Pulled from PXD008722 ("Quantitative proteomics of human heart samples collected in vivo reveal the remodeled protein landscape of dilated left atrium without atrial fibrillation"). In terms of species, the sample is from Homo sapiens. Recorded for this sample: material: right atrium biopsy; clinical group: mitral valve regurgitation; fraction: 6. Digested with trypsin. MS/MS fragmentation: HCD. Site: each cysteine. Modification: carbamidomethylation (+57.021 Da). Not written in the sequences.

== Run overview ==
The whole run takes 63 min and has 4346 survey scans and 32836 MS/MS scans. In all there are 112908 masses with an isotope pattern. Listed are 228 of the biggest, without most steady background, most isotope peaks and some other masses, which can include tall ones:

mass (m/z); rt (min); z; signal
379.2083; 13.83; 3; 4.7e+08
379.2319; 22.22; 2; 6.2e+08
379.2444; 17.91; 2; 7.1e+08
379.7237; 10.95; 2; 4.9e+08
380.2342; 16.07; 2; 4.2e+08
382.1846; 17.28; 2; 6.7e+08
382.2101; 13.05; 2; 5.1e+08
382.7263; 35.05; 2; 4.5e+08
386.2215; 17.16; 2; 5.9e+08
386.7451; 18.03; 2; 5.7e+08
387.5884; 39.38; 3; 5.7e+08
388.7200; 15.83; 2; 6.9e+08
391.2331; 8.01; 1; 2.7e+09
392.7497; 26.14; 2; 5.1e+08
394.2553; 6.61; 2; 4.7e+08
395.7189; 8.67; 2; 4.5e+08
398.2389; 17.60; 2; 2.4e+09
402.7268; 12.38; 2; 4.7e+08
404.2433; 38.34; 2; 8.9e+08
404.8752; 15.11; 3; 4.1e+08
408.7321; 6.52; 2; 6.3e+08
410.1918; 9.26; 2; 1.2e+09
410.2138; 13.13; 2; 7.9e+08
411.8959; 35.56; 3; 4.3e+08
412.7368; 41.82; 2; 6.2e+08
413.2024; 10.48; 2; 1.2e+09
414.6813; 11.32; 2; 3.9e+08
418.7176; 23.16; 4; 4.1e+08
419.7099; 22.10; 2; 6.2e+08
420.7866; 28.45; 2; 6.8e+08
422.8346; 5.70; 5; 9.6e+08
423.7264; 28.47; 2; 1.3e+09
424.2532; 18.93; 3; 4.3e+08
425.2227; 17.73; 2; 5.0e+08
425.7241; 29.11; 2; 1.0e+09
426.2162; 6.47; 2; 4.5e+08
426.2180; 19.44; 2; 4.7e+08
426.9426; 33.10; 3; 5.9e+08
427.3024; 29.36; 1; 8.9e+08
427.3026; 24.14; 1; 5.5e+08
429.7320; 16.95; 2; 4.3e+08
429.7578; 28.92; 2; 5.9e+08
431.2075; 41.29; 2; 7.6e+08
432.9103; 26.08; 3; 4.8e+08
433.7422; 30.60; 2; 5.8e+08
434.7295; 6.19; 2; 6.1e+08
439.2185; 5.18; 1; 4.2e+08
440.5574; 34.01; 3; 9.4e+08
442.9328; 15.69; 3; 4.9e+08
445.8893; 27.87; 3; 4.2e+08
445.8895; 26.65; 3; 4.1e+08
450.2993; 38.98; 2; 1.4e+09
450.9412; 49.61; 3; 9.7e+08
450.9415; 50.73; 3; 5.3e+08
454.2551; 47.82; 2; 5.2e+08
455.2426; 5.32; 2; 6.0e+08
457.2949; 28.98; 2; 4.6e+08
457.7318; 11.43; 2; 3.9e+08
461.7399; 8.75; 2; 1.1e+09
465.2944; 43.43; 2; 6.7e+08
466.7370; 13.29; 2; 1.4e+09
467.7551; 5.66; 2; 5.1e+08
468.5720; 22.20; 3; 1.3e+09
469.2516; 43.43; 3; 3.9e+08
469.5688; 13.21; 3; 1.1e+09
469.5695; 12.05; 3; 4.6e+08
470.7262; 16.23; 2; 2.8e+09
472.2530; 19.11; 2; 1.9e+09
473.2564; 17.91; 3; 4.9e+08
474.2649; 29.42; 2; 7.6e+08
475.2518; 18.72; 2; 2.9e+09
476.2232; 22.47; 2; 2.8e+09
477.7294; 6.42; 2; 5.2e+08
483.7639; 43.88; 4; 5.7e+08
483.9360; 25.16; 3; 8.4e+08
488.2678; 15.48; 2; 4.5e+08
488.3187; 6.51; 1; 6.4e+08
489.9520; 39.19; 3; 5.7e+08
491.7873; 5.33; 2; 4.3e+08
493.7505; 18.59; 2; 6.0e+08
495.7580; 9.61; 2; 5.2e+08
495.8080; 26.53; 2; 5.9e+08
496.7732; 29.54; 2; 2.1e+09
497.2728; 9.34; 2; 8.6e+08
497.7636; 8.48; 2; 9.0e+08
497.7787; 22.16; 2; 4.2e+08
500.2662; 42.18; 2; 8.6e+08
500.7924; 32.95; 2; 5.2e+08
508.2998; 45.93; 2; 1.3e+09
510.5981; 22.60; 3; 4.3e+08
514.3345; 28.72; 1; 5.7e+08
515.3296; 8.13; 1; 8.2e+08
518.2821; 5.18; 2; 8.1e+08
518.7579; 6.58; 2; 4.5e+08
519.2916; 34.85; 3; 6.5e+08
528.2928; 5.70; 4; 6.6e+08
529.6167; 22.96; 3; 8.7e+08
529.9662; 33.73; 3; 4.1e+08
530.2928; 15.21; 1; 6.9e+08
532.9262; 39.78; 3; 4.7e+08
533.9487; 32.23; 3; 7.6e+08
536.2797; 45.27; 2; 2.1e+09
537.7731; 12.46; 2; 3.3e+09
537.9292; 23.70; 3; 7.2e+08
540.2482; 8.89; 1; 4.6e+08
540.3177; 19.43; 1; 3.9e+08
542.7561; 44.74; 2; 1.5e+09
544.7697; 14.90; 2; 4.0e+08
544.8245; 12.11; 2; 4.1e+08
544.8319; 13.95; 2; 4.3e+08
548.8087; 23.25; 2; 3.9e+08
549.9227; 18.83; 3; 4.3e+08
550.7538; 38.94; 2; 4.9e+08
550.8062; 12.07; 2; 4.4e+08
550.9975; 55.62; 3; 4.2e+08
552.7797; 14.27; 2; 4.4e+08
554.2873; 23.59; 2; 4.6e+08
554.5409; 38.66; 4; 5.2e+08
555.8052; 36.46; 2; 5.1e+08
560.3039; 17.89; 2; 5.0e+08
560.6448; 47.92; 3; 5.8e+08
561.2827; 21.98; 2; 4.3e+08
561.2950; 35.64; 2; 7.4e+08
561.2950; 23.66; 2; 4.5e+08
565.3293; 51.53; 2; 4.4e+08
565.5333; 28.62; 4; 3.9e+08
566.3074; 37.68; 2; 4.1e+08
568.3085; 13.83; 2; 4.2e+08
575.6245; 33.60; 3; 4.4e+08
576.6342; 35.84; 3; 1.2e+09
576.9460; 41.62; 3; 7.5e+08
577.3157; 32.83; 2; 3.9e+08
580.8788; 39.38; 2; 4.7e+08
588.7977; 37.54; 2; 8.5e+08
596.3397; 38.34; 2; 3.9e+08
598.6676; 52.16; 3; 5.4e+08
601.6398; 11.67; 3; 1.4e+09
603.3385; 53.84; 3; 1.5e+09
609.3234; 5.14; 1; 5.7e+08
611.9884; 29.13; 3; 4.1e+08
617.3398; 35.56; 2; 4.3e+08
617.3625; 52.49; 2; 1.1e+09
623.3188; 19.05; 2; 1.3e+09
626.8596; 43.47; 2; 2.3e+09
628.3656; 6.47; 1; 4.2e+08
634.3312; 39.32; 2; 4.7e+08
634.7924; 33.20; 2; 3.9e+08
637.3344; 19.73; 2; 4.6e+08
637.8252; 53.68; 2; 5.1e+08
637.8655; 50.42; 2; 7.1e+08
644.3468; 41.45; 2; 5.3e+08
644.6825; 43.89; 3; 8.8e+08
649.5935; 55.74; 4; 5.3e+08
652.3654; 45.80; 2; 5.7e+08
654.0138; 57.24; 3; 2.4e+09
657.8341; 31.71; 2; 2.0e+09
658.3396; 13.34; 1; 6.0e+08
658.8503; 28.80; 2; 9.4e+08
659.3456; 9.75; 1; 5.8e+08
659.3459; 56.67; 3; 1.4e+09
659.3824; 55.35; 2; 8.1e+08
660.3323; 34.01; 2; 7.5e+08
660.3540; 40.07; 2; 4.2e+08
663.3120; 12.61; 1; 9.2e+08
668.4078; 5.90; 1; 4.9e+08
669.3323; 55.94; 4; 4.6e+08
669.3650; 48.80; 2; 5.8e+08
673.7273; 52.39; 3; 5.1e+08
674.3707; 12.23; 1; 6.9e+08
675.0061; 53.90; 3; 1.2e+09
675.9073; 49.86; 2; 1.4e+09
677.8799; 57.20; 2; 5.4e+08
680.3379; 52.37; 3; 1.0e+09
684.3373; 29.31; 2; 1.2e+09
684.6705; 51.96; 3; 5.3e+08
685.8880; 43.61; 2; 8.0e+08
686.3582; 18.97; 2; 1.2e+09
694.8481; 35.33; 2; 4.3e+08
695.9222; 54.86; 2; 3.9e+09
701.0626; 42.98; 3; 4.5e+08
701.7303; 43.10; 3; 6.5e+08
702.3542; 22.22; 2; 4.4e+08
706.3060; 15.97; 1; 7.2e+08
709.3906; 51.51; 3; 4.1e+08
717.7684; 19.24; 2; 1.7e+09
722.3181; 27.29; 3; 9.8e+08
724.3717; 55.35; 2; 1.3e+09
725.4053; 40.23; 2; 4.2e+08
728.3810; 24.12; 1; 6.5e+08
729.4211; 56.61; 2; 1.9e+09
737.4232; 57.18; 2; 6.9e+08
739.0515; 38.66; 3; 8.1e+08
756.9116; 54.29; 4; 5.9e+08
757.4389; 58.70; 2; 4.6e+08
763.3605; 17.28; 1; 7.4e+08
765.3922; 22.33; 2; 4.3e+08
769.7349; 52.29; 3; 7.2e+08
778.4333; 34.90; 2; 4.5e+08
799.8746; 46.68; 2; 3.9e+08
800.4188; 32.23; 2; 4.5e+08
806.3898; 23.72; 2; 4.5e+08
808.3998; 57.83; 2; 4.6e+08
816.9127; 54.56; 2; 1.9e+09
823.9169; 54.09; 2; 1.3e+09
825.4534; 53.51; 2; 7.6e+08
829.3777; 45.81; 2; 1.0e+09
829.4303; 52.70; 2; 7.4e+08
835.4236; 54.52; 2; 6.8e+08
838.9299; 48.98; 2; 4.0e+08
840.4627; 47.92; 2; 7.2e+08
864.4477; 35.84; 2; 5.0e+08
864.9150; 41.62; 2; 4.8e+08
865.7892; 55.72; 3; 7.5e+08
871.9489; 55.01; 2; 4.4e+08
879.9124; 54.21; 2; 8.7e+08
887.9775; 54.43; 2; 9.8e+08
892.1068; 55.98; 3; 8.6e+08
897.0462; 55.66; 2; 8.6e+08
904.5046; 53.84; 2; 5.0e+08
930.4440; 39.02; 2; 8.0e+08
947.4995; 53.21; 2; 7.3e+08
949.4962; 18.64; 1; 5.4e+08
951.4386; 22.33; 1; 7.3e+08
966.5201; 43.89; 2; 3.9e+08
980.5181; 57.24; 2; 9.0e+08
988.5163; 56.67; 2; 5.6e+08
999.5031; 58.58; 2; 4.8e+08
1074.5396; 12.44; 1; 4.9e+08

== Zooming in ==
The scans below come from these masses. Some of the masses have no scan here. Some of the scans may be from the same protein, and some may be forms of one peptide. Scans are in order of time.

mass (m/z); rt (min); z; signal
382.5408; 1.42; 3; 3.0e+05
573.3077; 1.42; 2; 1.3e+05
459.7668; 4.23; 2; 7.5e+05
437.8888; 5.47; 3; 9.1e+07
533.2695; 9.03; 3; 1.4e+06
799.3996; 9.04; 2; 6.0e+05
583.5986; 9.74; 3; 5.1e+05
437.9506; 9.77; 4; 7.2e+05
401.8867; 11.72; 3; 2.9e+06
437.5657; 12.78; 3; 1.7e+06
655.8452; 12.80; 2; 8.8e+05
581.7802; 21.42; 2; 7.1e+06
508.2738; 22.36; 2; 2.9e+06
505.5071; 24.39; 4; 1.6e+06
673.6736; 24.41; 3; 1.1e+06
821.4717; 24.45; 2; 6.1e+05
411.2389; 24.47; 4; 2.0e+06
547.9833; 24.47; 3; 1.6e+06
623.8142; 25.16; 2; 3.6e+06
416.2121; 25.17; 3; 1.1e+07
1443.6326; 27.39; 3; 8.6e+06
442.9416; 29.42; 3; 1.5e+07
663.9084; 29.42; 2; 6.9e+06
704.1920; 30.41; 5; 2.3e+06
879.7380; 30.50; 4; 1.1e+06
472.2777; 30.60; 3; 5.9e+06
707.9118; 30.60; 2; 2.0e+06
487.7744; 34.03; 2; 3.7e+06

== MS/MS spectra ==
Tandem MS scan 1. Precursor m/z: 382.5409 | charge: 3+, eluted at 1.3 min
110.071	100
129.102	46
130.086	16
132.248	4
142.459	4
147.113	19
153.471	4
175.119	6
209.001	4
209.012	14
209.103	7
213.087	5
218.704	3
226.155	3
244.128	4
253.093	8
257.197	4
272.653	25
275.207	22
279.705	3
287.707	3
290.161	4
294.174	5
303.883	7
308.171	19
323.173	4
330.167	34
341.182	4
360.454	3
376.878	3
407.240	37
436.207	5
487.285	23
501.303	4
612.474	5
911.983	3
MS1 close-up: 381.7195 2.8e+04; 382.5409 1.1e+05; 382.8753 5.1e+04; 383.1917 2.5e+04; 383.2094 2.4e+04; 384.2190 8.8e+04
Fragment assignments:
147.113	y1
275.207	y2
487.285	y4
209.103	b2
308.171	b3
407.240	b4
272.653	b5²⁺
330.167	b6²⁺
436.207	b8²⁺
129.102	y1-H2O
130.086	y1-NH3
257.197	y2-H2O
290.161	b3-H2O
213.087	int. DP
244.128	int. DK
253.093	int. HD
341.182	int. PDK
110.071	imm. H
Peptide: HAVVHDPDKK
How sure: firm, 99%

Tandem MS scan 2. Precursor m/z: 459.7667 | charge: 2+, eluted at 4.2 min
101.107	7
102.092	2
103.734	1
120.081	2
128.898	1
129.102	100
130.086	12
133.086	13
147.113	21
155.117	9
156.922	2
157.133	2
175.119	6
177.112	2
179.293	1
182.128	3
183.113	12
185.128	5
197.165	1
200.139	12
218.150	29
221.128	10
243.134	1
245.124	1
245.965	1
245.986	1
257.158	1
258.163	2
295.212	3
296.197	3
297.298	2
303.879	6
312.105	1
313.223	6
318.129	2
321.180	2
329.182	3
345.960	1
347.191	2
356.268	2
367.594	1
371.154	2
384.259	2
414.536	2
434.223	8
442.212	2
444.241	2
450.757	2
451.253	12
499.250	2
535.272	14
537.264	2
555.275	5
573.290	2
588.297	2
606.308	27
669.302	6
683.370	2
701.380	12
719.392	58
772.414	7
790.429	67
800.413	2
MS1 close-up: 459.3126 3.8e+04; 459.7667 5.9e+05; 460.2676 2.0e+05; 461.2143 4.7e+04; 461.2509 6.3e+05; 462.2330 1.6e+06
Fragment assignments:
147.113	y1
218.150	y2
347.191	y3
434.223	y4
535.272	y5
606.308	y6
719.392	y7
790.429	y8
200.139	b2
313.223	b3
384.259	b4
701.380	b7
772.414	b8
129.102	y1-H2O
130.086	y1-NH3
329.182	y3-H2O
588.297	y6-H2O
182.128	b2-H2O
183.113	b2-NH3
295.212	b3-H2O
296.197	b3-NH3
683.370	b7-H2O
101.107	a1
356.268	a4
450.757	p-H2O²⁺
451.253	p-NH3²⁺
157.133	int. AL-CO
185.128	int. AL
318.129	int. TSE
Peptide: KALATSEAK
How sure: firm, 99%

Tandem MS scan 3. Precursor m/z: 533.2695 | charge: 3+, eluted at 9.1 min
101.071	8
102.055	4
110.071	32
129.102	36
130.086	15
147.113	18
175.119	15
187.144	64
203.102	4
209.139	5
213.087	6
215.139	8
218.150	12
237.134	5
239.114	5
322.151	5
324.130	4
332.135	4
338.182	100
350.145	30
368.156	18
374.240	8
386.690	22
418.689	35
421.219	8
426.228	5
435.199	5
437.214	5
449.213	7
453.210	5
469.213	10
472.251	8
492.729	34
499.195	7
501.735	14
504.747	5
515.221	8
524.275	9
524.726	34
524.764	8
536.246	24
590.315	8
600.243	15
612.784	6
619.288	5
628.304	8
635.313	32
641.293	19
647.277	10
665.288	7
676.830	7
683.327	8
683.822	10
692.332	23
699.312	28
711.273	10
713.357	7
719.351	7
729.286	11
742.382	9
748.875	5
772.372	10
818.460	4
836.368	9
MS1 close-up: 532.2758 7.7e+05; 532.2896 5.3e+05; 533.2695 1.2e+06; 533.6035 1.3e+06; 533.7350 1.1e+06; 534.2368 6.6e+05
Fragment assignments:
147.113	y1
218.150	y2
374.240	y4
590.315	y6
719.351	y7
628.304	y11²⁺
692.332	y12²⁺
748.875	y13²⁺
215.139	b2
742.382	b6
504.747	b8²⁺
612.784	b10²⁺
641.293	b11²⁺
129.102	y1-H2O
130.086	y1-NH3
683.327	y12-H2O²⁺
683.822	y12-NH3²⁺
187.144	a2
350.145	int. HET-H2O
368.156	int. HET
101.071	imm. Q
102.055	imm. E
110.071	imm. H
Peptide: TLQNREHETN[Deamidated]GVAK
How sure: good, 95%

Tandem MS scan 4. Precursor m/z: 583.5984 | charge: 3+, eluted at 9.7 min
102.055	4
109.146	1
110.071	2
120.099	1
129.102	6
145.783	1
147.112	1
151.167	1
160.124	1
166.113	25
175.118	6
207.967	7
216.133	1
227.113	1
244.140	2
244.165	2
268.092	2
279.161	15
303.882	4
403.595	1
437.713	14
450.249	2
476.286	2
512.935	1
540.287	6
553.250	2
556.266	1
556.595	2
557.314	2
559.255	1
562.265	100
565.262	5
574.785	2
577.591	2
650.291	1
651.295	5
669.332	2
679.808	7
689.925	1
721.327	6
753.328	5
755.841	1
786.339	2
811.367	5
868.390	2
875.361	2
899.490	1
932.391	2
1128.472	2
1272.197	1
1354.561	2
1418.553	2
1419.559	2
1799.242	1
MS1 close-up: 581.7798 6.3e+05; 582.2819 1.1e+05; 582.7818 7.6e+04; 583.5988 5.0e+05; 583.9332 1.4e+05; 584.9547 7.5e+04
Fragment assignments:
175.118	y1
166.113	y2²⁺
557.314	y4
279.161	y4²⁺
437.713	y7²⁺
559.255	y10²⁺
651.295	y12²⁺
679.808	y13²⁺
753.328	y14²⁺
244.140	b2
875.361	b9
932.391	b10
1418.553	b14
540.287	y4-NH3
669.332	y5-NH3
721.327	y14-CH4SO²⁺
227.113	b2-NH3
811.367	b9-CH4SO
868.390	b10-CH4SO
1128.472	b12-CH4SO
1354.561	b14-CH4SO
562.265	p-CH4SO³⁺
577.591	p-H2O³⁺
102.055	imm. E
1419.559	b14 isotope
Peptide: SRM[Oxidation]GPSGGEGMEPERR
How sure: firm, 99%

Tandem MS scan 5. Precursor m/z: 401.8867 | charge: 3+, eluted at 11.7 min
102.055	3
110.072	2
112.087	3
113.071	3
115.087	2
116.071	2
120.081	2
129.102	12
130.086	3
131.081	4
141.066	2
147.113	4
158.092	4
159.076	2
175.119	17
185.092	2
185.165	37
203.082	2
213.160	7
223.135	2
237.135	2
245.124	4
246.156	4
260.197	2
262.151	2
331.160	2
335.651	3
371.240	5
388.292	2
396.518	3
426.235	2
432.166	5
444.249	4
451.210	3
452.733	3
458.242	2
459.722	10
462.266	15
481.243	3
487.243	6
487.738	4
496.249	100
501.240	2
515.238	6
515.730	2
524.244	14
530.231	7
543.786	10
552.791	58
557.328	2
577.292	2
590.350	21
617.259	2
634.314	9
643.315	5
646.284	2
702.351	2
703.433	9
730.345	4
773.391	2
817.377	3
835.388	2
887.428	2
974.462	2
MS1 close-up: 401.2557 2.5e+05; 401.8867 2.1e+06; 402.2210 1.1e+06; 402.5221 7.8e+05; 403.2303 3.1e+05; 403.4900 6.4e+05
Fragment assignments:
175.119	y1
262.151	y2
462.266	y4
577.292	y5
634.314	y6
452.733	y8²⁺
496.249	y9²⁺
552.791	y10²⁺
213.160	b2
158.092	y1-NH3
245.124	y2-NH3
773.391	y7-NH3
887.428	y8-NH3
974.462	y9-NH3
487.243	y9-H2O²⁺
487.738	y9-NH3²⁺
543.786	y10-H2O²⁺
185.165	a2
112.087	imm. R-NH3
Peptide: VLSNRGDSLSR
How sure: firm, 99%

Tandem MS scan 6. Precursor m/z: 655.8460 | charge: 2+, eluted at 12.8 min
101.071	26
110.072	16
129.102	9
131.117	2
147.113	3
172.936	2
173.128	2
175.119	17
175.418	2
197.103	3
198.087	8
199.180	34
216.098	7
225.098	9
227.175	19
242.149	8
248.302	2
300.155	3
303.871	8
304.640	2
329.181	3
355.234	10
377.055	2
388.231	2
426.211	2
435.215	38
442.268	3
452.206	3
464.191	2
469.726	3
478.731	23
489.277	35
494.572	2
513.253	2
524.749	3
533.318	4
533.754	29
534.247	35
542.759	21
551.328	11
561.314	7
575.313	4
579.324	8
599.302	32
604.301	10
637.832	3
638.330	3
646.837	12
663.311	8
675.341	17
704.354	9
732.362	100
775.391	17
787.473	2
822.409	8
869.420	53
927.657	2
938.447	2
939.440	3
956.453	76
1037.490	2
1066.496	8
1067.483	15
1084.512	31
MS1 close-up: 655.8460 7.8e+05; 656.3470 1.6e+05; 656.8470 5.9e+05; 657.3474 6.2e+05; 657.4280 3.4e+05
Fragment assignments:
175.119	y1
388.231	y3
489.277	y4
604.301	y5
675.341	y6
732.362	y7
869.420	y8
435.215	y8²⁺
956.453	y9
478.731	y9²⁺
1084.512	y10
542.759	y10²⁺
599.302	y11²⁺
227.175	b2
355.234	b3
442.268	b4
579.324	b5
822.409	b8
1037.490	b10
426.211	y8-H2O²⁺
938.447	y9-H2O
469.726	y9-H2O²⁺
1066.496	y10-H2O
1067.483	y10-NH3
533.754	y10-H2O²⁺
534.247	y10-NH3²⁺
561.314	b5-H2O
199.180	a2
551.328	a5
646.837	p-H2O²⁺
197.103	int. SH-CO
198.087	int. QS-H2O
216.098	int. QS
225.098	int. SH
242.149	int. LQ
329.181	int. LQS
101.071	imm. Q
110.072	imm. H
Peptide: LLQSHGADTNVR
How sure: firm, 99%

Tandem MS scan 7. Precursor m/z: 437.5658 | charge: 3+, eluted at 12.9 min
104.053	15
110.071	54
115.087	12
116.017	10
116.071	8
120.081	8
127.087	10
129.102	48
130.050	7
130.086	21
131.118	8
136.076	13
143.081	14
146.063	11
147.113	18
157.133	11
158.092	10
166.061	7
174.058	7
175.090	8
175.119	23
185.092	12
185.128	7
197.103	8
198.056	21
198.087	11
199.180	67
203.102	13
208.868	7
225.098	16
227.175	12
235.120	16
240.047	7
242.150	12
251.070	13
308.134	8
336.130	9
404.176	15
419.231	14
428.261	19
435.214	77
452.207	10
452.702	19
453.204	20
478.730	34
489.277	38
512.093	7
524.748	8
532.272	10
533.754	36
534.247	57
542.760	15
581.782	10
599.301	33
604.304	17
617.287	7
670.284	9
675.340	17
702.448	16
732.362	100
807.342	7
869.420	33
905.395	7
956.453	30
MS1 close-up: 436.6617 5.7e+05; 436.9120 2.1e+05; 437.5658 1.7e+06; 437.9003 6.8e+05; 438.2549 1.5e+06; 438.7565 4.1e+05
The same neutral mass as scan 6, at another charge and at about the same time. Recurring here: scan 6's y6, y7, y8, y8²⁺, y9, y9²⁺, y10²⁺ and y11²⁺.
Fragment assignments:
175.119	y1
489.277	y4
604.304	y5
675.340	y6
732.362	y7
869.420	y8
435.214	y8²⁺
956.453	y9
478.730	y9²⁺
542.760	y10²⁺
599.301	y11²⁺
227.175	b2
158.092	y1-NH3
533.754	y10-H2O²⁺
534.247	y10-NH3²⁺
199.180	a2
197.103	int. SH-CO
225.098	int. SH
242.150	int. LQ
110.071	imm. H
Peptide: LLQSHGADTNVR
How sure: firm, 99%

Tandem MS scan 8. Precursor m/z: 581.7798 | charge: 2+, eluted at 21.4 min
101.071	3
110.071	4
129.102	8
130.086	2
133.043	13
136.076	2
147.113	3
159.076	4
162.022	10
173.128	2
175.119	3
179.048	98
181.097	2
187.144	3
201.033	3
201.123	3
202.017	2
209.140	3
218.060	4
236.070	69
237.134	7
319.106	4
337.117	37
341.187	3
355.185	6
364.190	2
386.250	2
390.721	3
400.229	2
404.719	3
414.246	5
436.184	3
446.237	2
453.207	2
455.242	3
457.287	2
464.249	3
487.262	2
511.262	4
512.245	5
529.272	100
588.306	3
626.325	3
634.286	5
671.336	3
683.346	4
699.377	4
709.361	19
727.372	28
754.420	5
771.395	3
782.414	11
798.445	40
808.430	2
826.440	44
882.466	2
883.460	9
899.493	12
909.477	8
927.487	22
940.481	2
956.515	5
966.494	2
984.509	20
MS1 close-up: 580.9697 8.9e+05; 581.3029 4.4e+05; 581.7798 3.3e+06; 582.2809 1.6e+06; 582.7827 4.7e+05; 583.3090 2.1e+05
Fragment assignments:
179.048	y1
236.070	y2
337.117	y3
436.184	y4
634.286	y6
414.246	b4
529.272	b5
626.325	b6
727.372	b7
364.190	b7²⁺
826.440	b8
927.487	b9
464.249	b9²⁺
984.509	b10
218.060	y2-H2O
319.106	y3-H2O
511.262	b5-H2O
512.245	b5-NH3
709.361	b7-H2O
355.185	b7-H2O²⁺
808.430	b8-H2O
404.719	b8-H2O²⁺
909.477	b9-H2O
455.242	b9-H2O²⁺
966.494	b10-H2O
386.250	a4
699.377	a7
798.445	a8
899.493	a9
956.515	a10
159.076	int. TG
173.128	int. TV-CO
201.123	int. TV
133.043	imm. C(cam)
Peptide: RSGLDPTVTGC
How sure: firm, 99%

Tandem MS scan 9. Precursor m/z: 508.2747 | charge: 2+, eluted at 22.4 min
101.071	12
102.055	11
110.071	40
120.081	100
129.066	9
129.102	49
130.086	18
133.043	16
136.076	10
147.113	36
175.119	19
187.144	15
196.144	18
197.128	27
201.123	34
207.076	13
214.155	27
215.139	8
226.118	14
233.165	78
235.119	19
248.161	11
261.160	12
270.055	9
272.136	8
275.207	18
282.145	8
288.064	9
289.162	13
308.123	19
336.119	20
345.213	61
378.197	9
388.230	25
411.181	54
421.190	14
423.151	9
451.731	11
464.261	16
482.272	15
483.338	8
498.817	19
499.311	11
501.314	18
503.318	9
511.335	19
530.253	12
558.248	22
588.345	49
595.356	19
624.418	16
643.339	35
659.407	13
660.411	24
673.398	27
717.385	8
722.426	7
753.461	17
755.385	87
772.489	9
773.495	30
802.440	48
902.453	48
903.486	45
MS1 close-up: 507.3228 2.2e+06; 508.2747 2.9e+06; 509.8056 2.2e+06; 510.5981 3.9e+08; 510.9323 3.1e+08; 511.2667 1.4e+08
Fragment assignments:
147.113	y1
248.161	y2
345.213	y3
482.272	y4
595.356	y5
755.385	y6
378.197	y6²⁺
902.453	y7
451.731	y7²⁺
261.160	b2
421.190	b3
129.102	y1-H2O
130.086	y1-NH3
464.261	y4-H2O
233.165	a2
411.181	int. CLH
558.248	int. FCLH
110.071	imm. H
120.081	imm. F
133.043	imm. C(cam)
Peptide: LFCLHPTK
How sure: firm, 99%

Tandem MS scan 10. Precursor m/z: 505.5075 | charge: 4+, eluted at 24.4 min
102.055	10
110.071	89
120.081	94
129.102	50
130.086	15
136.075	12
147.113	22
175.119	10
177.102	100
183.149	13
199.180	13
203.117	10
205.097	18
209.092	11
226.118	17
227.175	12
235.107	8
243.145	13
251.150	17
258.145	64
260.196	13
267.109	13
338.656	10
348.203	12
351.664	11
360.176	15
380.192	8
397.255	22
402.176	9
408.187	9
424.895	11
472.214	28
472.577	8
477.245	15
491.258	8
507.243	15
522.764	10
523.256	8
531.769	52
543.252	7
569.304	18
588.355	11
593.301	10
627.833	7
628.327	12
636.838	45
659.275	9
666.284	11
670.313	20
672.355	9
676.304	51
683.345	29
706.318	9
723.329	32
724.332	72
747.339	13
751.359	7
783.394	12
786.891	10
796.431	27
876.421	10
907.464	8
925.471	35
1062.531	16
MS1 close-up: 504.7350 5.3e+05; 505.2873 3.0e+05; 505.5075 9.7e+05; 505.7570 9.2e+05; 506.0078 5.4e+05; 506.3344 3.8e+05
Fragment assignments:
147.113	y1
260.196	y2
397.255	y3
569.304	y5
683.345	y6
796.431	y7
925.471	y8
1062.531	y9
531.769	y9²⁺
636.838	y11²⁺
424.895	y11³⁺
672.355	y12²⁺
786.891	y14²⁺
205.097	b2
676.304	b6
338.656	b6²⁺
747.339	b7
129.102	y1-H2O
130.086	y1-NH3
907.464	y8-H2O
522.764	y9-H2O²⁺
523.256	y9-NH3²⁺
627.833	y11-H2O²⁺
628.327	y11-NH3²⁺
659.275	b6-NH3
177.102	a2
243.145	int. NK
251.150	int. LH
267.109	int. HE
348.203	int. PLH
380.192	int. LHE
472.214	int. NKND
477.245	int. PLHE
102.055	imm. E
110.071	imm. H
120.081	imm. F
Peptide: GFNKNDAPLHEINGDHLK
How sure: firm, 99%

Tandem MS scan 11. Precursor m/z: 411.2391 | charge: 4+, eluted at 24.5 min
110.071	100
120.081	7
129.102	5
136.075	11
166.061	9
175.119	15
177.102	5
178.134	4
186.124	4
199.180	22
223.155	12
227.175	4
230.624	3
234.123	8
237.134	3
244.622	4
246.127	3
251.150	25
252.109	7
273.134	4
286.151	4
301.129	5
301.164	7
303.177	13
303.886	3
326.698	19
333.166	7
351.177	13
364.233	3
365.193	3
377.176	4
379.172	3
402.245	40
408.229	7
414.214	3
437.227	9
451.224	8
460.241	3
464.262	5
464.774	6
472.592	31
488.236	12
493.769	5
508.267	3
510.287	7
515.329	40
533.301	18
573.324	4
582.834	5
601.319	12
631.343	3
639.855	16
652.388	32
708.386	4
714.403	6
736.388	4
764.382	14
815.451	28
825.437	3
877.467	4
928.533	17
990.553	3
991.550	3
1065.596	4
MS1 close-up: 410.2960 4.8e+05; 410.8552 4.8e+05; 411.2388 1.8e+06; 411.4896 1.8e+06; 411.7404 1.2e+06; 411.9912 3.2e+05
Fragment assignments:
175.119	y1
303.177	y2
402.245	y3
515.329	y4
652.388	y5
326.698	y5²⁺
815.451	y6
408.229	y6²⁺
928.533	y7
464.774	y7²⁺
1065.596	y8
533.301	y8²⁺
582.834	y9²⁺
639.855	y10²⁺
708.386	y11²⁺
472.592	y11³⁺
510.287	y12³⁺
227.175	b2
364.233	b3
714.403	b6
990.553	b8
286.151	y2-NH3
631.343	y10-NH3²⁺
199.180	a2
223.155	int. LH-CO
237.134	int. VH
251.150	int. LH
252.109	int. HN
273.134	int. YH-CO
301.129	int. YH
351.177	int. HNV
365.193	int. LHN
414.214	int. HLY
464.262	int. LHNV
488.236	int. HNVH
110.071	imm. H
136.075	imm. Y
991.550	b8 isotope
Peptide: ILHNVHLYHIVQR
How sure: firm, 99%

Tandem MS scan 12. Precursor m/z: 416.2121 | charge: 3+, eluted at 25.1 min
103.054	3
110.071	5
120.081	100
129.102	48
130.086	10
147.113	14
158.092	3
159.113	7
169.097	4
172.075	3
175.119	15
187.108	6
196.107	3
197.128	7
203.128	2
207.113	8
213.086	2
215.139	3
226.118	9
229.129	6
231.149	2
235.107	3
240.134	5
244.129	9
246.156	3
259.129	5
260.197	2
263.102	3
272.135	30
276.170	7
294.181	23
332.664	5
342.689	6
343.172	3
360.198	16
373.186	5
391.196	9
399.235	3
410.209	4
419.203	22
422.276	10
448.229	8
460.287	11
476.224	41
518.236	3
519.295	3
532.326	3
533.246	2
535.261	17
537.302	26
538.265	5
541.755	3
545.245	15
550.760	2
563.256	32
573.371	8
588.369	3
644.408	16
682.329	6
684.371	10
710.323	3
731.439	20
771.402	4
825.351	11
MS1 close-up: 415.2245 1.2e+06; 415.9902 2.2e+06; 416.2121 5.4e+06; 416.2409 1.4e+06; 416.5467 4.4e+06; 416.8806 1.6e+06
Fragment assignments:
147.113	y1
294.181	y2
422.276	y3
537.302	y4
684.371	y5
342.689	y5²⁺
771.402	y6
272.135	b2
419.203	b3
476.224	b4
563.256	b5
710.323	b6
825.351	b7
550.760	b9²⁺
129.102	y1-H2O
130.086	y1-NH3
276.170	y2-H2O
203.128	y3-NH3²⁺
519.295	y4-H2O
545.245	b5-H2O
541.755	b9-H2O²⁺
448.229	a4
535.261	a5
682.329	a6
410.209	p-H2O³⁺
207.113	int. SF-CO
235.107	int. SF
244.129	int. DK
263.102	int. DF
391.196	int. FDK
538.265	int. FDKF
120.081	imm. F
Peptide: RDFGSFDKFK
How sure: firm, 99%

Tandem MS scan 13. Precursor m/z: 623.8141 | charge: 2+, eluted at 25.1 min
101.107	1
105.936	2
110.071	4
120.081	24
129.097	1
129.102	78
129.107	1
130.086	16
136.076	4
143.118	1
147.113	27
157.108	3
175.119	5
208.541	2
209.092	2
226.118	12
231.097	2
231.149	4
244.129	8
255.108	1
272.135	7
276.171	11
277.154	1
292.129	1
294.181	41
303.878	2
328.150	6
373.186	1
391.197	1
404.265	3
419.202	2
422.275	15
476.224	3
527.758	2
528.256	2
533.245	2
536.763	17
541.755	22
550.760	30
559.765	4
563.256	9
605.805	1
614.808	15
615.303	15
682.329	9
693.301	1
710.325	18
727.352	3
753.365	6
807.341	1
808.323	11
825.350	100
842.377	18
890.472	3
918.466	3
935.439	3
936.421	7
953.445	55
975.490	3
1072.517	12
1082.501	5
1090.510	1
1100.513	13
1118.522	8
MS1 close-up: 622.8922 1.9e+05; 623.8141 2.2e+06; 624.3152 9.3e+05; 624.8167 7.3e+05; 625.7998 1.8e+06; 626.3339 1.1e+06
Same neutral mass as scan 12, in a different charge state and at about the same time. The peaks in common include that scan's b4, b5, b6, b7, b9²⁺, y1, y2 and y3.
Fragment assignments:
147.113	y1
294.181	y2
422.275	y3
975.490	y8
1090.510	y9
272.135	b2
419.202	b3
476.224	b4
563.256	b5
710.325	b6
825.350	b7
953.445	b8
1100.513	b9
550.760	b9²⁺
129.102	y1-H2O
130.086	y1-NH3
276.171	y2-H2O
277.154	y2-NH3
404.265	y3-H2O
536.763	y9-H2O²⁺
255.108	b2-NH3
693.301	b6-NH3
807.341	b7-H2O
808.323	b7-NH3
935.439	b8-H2O
936.421	b8-NH3
1082.501	b9-H2O
541.755	b9-H2O²⁺
682.329	a6
1072.517	a9
614.808	p-H2O²⁺
615.303	p-NH3²⁺
244.129	int. DK
292.129	int. FGS
391.197	int. FDK
101.107	imm. K
120.081	imm. F
Peptide: RDFGSFDKFK
How sure: firm, 99%

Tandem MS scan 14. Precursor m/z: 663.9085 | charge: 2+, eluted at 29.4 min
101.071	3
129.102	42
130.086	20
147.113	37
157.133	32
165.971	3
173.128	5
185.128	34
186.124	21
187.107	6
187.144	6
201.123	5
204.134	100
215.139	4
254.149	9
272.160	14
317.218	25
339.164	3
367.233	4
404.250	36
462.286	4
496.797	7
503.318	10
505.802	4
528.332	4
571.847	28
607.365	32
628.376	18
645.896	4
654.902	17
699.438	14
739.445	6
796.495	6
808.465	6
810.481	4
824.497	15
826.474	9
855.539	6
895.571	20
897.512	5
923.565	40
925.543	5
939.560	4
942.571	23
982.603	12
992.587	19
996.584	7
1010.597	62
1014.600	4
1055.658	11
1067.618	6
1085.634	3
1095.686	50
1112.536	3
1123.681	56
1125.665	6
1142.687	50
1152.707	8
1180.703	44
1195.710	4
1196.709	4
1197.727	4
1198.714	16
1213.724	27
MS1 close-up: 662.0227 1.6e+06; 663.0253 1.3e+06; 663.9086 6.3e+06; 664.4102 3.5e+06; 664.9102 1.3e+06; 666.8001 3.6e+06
Fragment assignments:
147.113	y1
204.134	y2
317.218	y3
404.250	y4
503.318	y5
699.438	y7
855.539	y8
942.571	y9
1055.658	y10
528.332	y10²⁺
1142.687	y11
571.847	y11²⁺
1213.724	y12
607.365	y12²⁺
185.128	b2
272.160	b3
628.376	b6
824.497	b8
923.565	b9
462.286	b9²⁺
1010.597	b10
505.802	b10²⁺
1123.681	b11
1180.703	b12
129.102	y1-H2O
130.086	y1-NH3
186.124	y2-H2O
187.107	y2-NH3
925.543	y9-NH3
1125.665	y11-NH3
1195.710	y12-H2O
254.149	b3-H2O
367.233	b4-H2O
992.587	b10-H2O
496.797	b10-H2O²⁺
157.133	a2
895.571	a9
982.603	a10
1095.686	a11
1152.707	a12
654.902	p-H2O²⁺
173.128	int. SL-CO
201.123	int. SL
1196.709	y12-H2O isotope
Peptide: IASLSRPVVSLGK
How sure: firm, 99%

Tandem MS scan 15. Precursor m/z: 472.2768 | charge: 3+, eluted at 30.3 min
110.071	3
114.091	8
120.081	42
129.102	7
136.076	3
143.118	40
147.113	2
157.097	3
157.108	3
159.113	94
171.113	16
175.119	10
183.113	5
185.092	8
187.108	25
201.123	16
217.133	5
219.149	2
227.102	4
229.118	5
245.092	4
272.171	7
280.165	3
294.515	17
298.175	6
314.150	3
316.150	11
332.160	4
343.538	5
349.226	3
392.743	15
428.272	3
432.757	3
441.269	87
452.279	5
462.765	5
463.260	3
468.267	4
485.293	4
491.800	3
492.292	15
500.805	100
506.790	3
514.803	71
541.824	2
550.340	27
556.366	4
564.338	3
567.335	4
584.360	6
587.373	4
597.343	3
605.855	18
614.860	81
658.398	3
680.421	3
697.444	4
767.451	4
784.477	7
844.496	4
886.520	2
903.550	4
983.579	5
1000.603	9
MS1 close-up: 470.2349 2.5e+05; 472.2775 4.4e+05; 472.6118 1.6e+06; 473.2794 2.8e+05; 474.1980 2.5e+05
Fragment assignments:
175.119	y1
272.171	y2
428.272	y3
556.366	y4
903.550	y7
452.279	y7²⁺
1000.603	y8
500.805	y8²⁺
550.340	y9²⁺
614.860	y10²⁺
187.108	b2
316.150	b3
157.108	y1-H2O
886.520	y7-NH3
983.579	y8-NH3
491.800	y8-H2O²⁺
492.292	y8-NH3²⁺
541.824	y9-NH3²⁺
605.855	y10-H2O²⁺
159.113	a2
157.097	int. PS-CO
185.092	int. PS
201.123	int. VE-CO
229.118	int. VE
314.150	int. PSF-H2O
332.160	int. PSF
120.081	imm. F
Peptide: SVEVPSFLKRPR
How sure: firm, 99%

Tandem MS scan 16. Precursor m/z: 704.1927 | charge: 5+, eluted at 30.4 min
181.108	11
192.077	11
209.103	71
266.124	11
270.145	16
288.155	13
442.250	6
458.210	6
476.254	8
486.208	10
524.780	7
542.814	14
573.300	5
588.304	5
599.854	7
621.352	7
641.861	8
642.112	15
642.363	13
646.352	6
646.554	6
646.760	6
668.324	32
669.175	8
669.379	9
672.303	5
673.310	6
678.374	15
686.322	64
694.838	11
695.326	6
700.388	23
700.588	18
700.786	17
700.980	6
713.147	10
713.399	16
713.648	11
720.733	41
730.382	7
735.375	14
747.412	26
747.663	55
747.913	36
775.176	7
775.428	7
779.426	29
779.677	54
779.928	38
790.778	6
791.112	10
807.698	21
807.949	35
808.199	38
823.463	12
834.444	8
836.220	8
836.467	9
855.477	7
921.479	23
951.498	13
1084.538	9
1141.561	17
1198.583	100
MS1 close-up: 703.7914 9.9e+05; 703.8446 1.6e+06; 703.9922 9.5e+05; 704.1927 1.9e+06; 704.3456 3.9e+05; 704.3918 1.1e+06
Fragment assignments:
646.352	y6
542.814	y10²⁺
720.733	y20³⁺
790.778	y22³⁺
855.477	y24³⁺
288.155	b3
951.498	b8
476.254	b8²⁺
524.780	b9²⁺
573.300	b10²⁺
678.374	b12²⁺
823.463	y15-NH3²⁺
270.145	b3-H2O
700.388	p-NH3⁵⁺
700.588	p-NH3⁵⁺ isotope
700.786	p-NH3⁵⁺ 2nd isotope
700.980	p-NH3⁵⁺ 3rd isotope
791.112	y22³⁺ isotope
Peptide: SSILQHERPPPLPTTPTPVPREPGRKPLSSSR with an M+2 precursor
How sure: tentative, 60%

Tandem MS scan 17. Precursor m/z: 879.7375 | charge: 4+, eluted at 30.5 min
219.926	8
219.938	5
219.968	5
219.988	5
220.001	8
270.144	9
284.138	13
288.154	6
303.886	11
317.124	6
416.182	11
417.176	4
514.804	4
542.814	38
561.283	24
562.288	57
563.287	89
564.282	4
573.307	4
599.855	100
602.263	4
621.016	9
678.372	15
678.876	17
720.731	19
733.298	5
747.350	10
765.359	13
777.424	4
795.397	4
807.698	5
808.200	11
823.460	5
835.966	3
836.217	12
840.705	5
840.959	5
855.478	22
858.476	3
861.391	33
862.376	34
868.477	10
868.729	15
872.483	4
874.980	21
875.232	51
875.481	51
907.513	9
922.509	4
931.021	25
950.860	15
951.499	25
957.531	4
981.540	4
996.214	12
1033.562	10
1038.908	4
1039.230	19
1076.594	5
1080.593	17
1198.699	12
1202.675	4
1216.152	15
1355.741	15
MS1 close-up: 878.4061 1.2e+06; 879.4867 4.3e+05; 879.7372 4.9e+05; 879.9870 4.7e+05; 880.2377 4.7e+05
Fragment assignments:
542.814	y10²⁺
931.021	y17²⁺
621.016	y17³⁺
981.540	y18²⁺
1080.593	y20²⁺
720.731	y20³⁺
855.478	y24³⁺
907.513	y25³⁺
996.214	y27³⁺
1038.908	y28³⁺
1076.594	y29³⁺
807.698	y29⁴⁺
835.966	y30⁴⁺
288.154	b3
795.397	b7
951.499	b8
573.307	b10²⁺
1355.741	b12
678.372	b12²⁺
777.424	b14²⁺
1216.152	b22²⁺
823.460	y15-NH3²⁺
922.509	y17-NH3²⁺
270.144	b3-H2O
874.980	p-H2O⁴⁺
875.232	p-NH3⁴⁺
678.876	b12²⁺ isotope
836.217	y30⁴⁺ isotope
875.481	p-NH3⁴⁺ isotope
Peptide: SSILQHERPPPLPTTPTPVPREPGRKPLSSSR with an M+1 precursor
How sure: good, 90%

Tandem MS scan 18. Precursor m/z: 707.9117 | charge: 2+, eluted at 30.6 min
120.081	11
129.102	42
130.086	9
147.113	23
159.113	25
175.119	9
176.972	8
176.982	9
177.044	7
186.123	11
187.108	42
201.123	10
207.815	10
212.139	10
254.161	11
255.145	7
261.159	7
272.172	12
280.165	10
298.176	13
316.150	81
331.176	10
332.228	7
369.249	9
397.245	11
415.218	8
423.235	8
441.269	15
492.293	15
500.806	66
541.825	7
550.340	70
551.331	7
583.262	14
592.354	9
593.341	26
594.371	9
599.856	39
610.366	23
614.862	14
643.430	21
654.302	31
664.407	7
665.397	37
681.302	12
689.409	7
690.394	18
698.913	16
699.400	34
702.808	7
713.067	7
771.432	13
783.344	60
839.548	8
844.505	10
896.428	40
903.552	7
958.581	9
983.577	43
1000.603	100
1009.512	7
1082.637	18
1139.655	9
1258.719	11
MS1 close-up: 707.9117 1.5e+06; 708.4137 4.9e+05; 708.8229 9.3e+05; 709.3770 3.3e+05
Same neutral mass as scan 15, at another charge and at about the same time. Shared peaks include that scan's b3, y1, y2, y7, y8, y8²⁺, y9²⁺ and y10²⁺.
Fragment assignments:
175.119	y1
272.172	y2
903.552	y7
1000.603	y8
500.806	y8²⁺
550.340	y9²⁺
614.862	y10²⁺
187.108	b2
316.150	b3
415.218	b4
254.161	y2-H2O
255.145	y2-NH3
983.577	y8-NH3
492.293	y8-NH3²⁺
1082.637	y9-NH3
541.825	y9-NH3²⁺
159.113	a2
699.400	p-NH3²⁺
261.159	int. FL
120.081	imm. F
Peptide: SVEVPSFLKRPR
How sure: firm, 99%

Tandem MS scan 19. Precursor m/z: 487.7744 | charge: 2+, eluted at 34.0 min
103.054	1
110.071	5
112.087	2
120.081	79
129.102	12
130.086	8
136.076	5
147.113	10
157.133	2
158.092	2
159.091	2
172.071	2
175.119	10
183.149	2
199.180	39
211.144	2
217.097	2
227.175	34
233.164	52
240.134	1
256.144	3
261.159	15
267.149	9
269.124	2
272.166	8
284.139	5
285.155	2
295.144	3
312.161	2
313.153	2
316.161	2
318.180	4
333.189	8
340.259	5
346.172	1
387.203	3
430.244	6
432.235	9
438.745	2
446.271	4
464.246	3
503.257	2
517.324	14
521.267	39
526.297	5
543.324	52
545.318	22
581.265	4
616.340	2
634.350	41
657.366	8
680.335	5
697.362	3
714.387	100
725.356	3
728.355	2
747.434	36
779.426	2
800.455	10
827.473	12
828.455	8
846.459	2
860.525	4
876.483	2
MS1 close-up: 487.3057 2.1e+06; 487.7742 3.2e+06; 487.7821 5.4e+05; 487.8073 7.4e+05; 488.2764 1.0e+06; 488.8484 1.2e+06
Fragment assignments:
175.119	y1
333.189	y3
446.271	y4
543.324	y5
272.166	y5²⁺
657.366	y6
714.387	y7
827.473	y8
261.159	b2
318.180	b3
158.092	y1-NH3
316.161	y3-NH3
526.297	y5-NH3
697.362	y7-NH3
233.164	a2
172.071	int. GN
183.149	int. PL-CO
211.144	int. PL
269.124	int. GNP
285.155	int. LGN
112.087	imm. R-NH3
120.081	imm. F
Peptide: FLGNPLSAR
How sure: firm, 99%
Further peaks fit a co-eluting peptide: LLIIGTTSR [z=2] - b2 227.175, b3 340.259, y4 464.246, y5 521.267, y6 634.350, y7 747.434

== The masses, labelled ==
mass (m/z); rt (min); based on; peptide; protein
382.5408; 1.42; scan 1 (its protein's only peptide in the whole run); HAVVHDPDKK; GTF3A (rests on one peptide)
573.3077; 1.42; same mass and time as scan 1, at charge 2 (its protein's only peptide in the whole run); HAVVHDPDKK; GTF3A (rests on one peptide)
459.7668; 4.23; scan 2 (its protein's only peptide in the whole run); KALATSEAK; GIT1 (rests on one peptide)
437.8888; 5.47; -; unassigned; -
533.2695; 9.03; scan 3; TLQNREHETN[Deamidated]GVAK; STAT1
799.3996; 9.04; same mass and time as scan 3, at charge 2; TLQNREHETN[Deamidated]GVAK; STAT1
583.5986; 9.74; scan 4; SRM[Oxidation]GPSGGEGMEPERR; LASP1
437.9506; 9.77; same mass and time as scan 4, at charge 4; SRM[Oxidation]GPSGGEGMEPERR; LASP1
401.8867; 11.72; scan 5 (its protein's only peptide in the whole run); VLSNRGDSLSR; TRIP10 (rests on one peptide)
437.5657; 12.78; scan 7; LLQSHGADTNVR; ANKRD2
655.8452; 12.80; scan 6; LLQSHGADTNVR; ANKRD2
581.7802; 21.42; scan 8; RSGLDPTVTGC; TXNRD2
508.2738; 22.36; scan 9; LFCLHPTK; USP47
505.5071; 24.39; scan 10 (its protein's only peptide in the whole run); GFNKNDAPLHEINGDHLK; GPC4 (rests on one peptide)
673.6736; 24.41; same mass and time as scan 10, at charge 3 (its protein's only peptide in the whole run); GFNKNDAPLHEINGDHLK; GPC4 (rests on one peptide)
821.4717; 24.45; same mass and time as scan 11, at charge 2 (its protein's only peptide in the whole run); ILHNVHLYHIVQR; ABCD2 (rests on one peptide)
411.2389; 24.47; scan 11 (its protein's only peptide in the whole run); ILHNVHLYHIVQR; ABCD2 (rests on one peptide)
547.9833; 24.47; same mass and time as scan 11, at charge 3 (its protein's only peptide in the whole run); ILHNVHLYHIVQR; ABCD2 (rests on one peptide)
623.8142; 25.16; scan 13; RDFGSFDKFK; SOD2
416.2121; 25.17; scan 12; RDFGSFDKFK; SOD2
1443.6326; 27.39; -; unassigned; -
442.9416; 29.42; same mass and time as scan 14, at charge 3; IASLSRPVVSLGK; ECHDC3
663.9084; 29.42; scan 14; IASLSRPVVSLGK; ECHDC3
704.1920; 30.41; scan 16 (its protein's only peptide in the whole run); SSILQHERPPPLPTTPTPVPREPGRKPLSSSR with an M+2 precursor (uncertain); SORBS2 (or a close relative), if the peptide is right (rests on one peptide)
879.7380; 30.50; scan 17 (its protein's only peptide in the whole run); SSILQHERPPPLPTTPTPVPREPGRKPLSSSR with an M+1 precursor; SORBS2 (or a close relative) (rests on one peptide)
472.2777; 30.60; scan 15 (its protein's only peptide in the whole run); SVEVPSFLKRPR; SORBS2 (rests on one peptide)
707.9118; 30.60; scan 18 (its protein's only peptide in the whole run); SVEVPSFLKRPR; SORBS2 (rests on one peptide)
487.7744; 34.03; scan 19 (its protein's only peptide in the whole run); FLGNPLSAR; LRRC14B (rests on one peptide)

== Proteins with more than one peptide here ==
- Scans 15, 17 and 18: 2 peptides of Isoform 10 of Sorbin and SH3 domain-containing protein 2 (SORBS2, O94875-10). These scans cover residues 88-99 and 399-430 of its 824 residues. 1 of the peptides could also come from a close relative. Scan 16 may belong here too.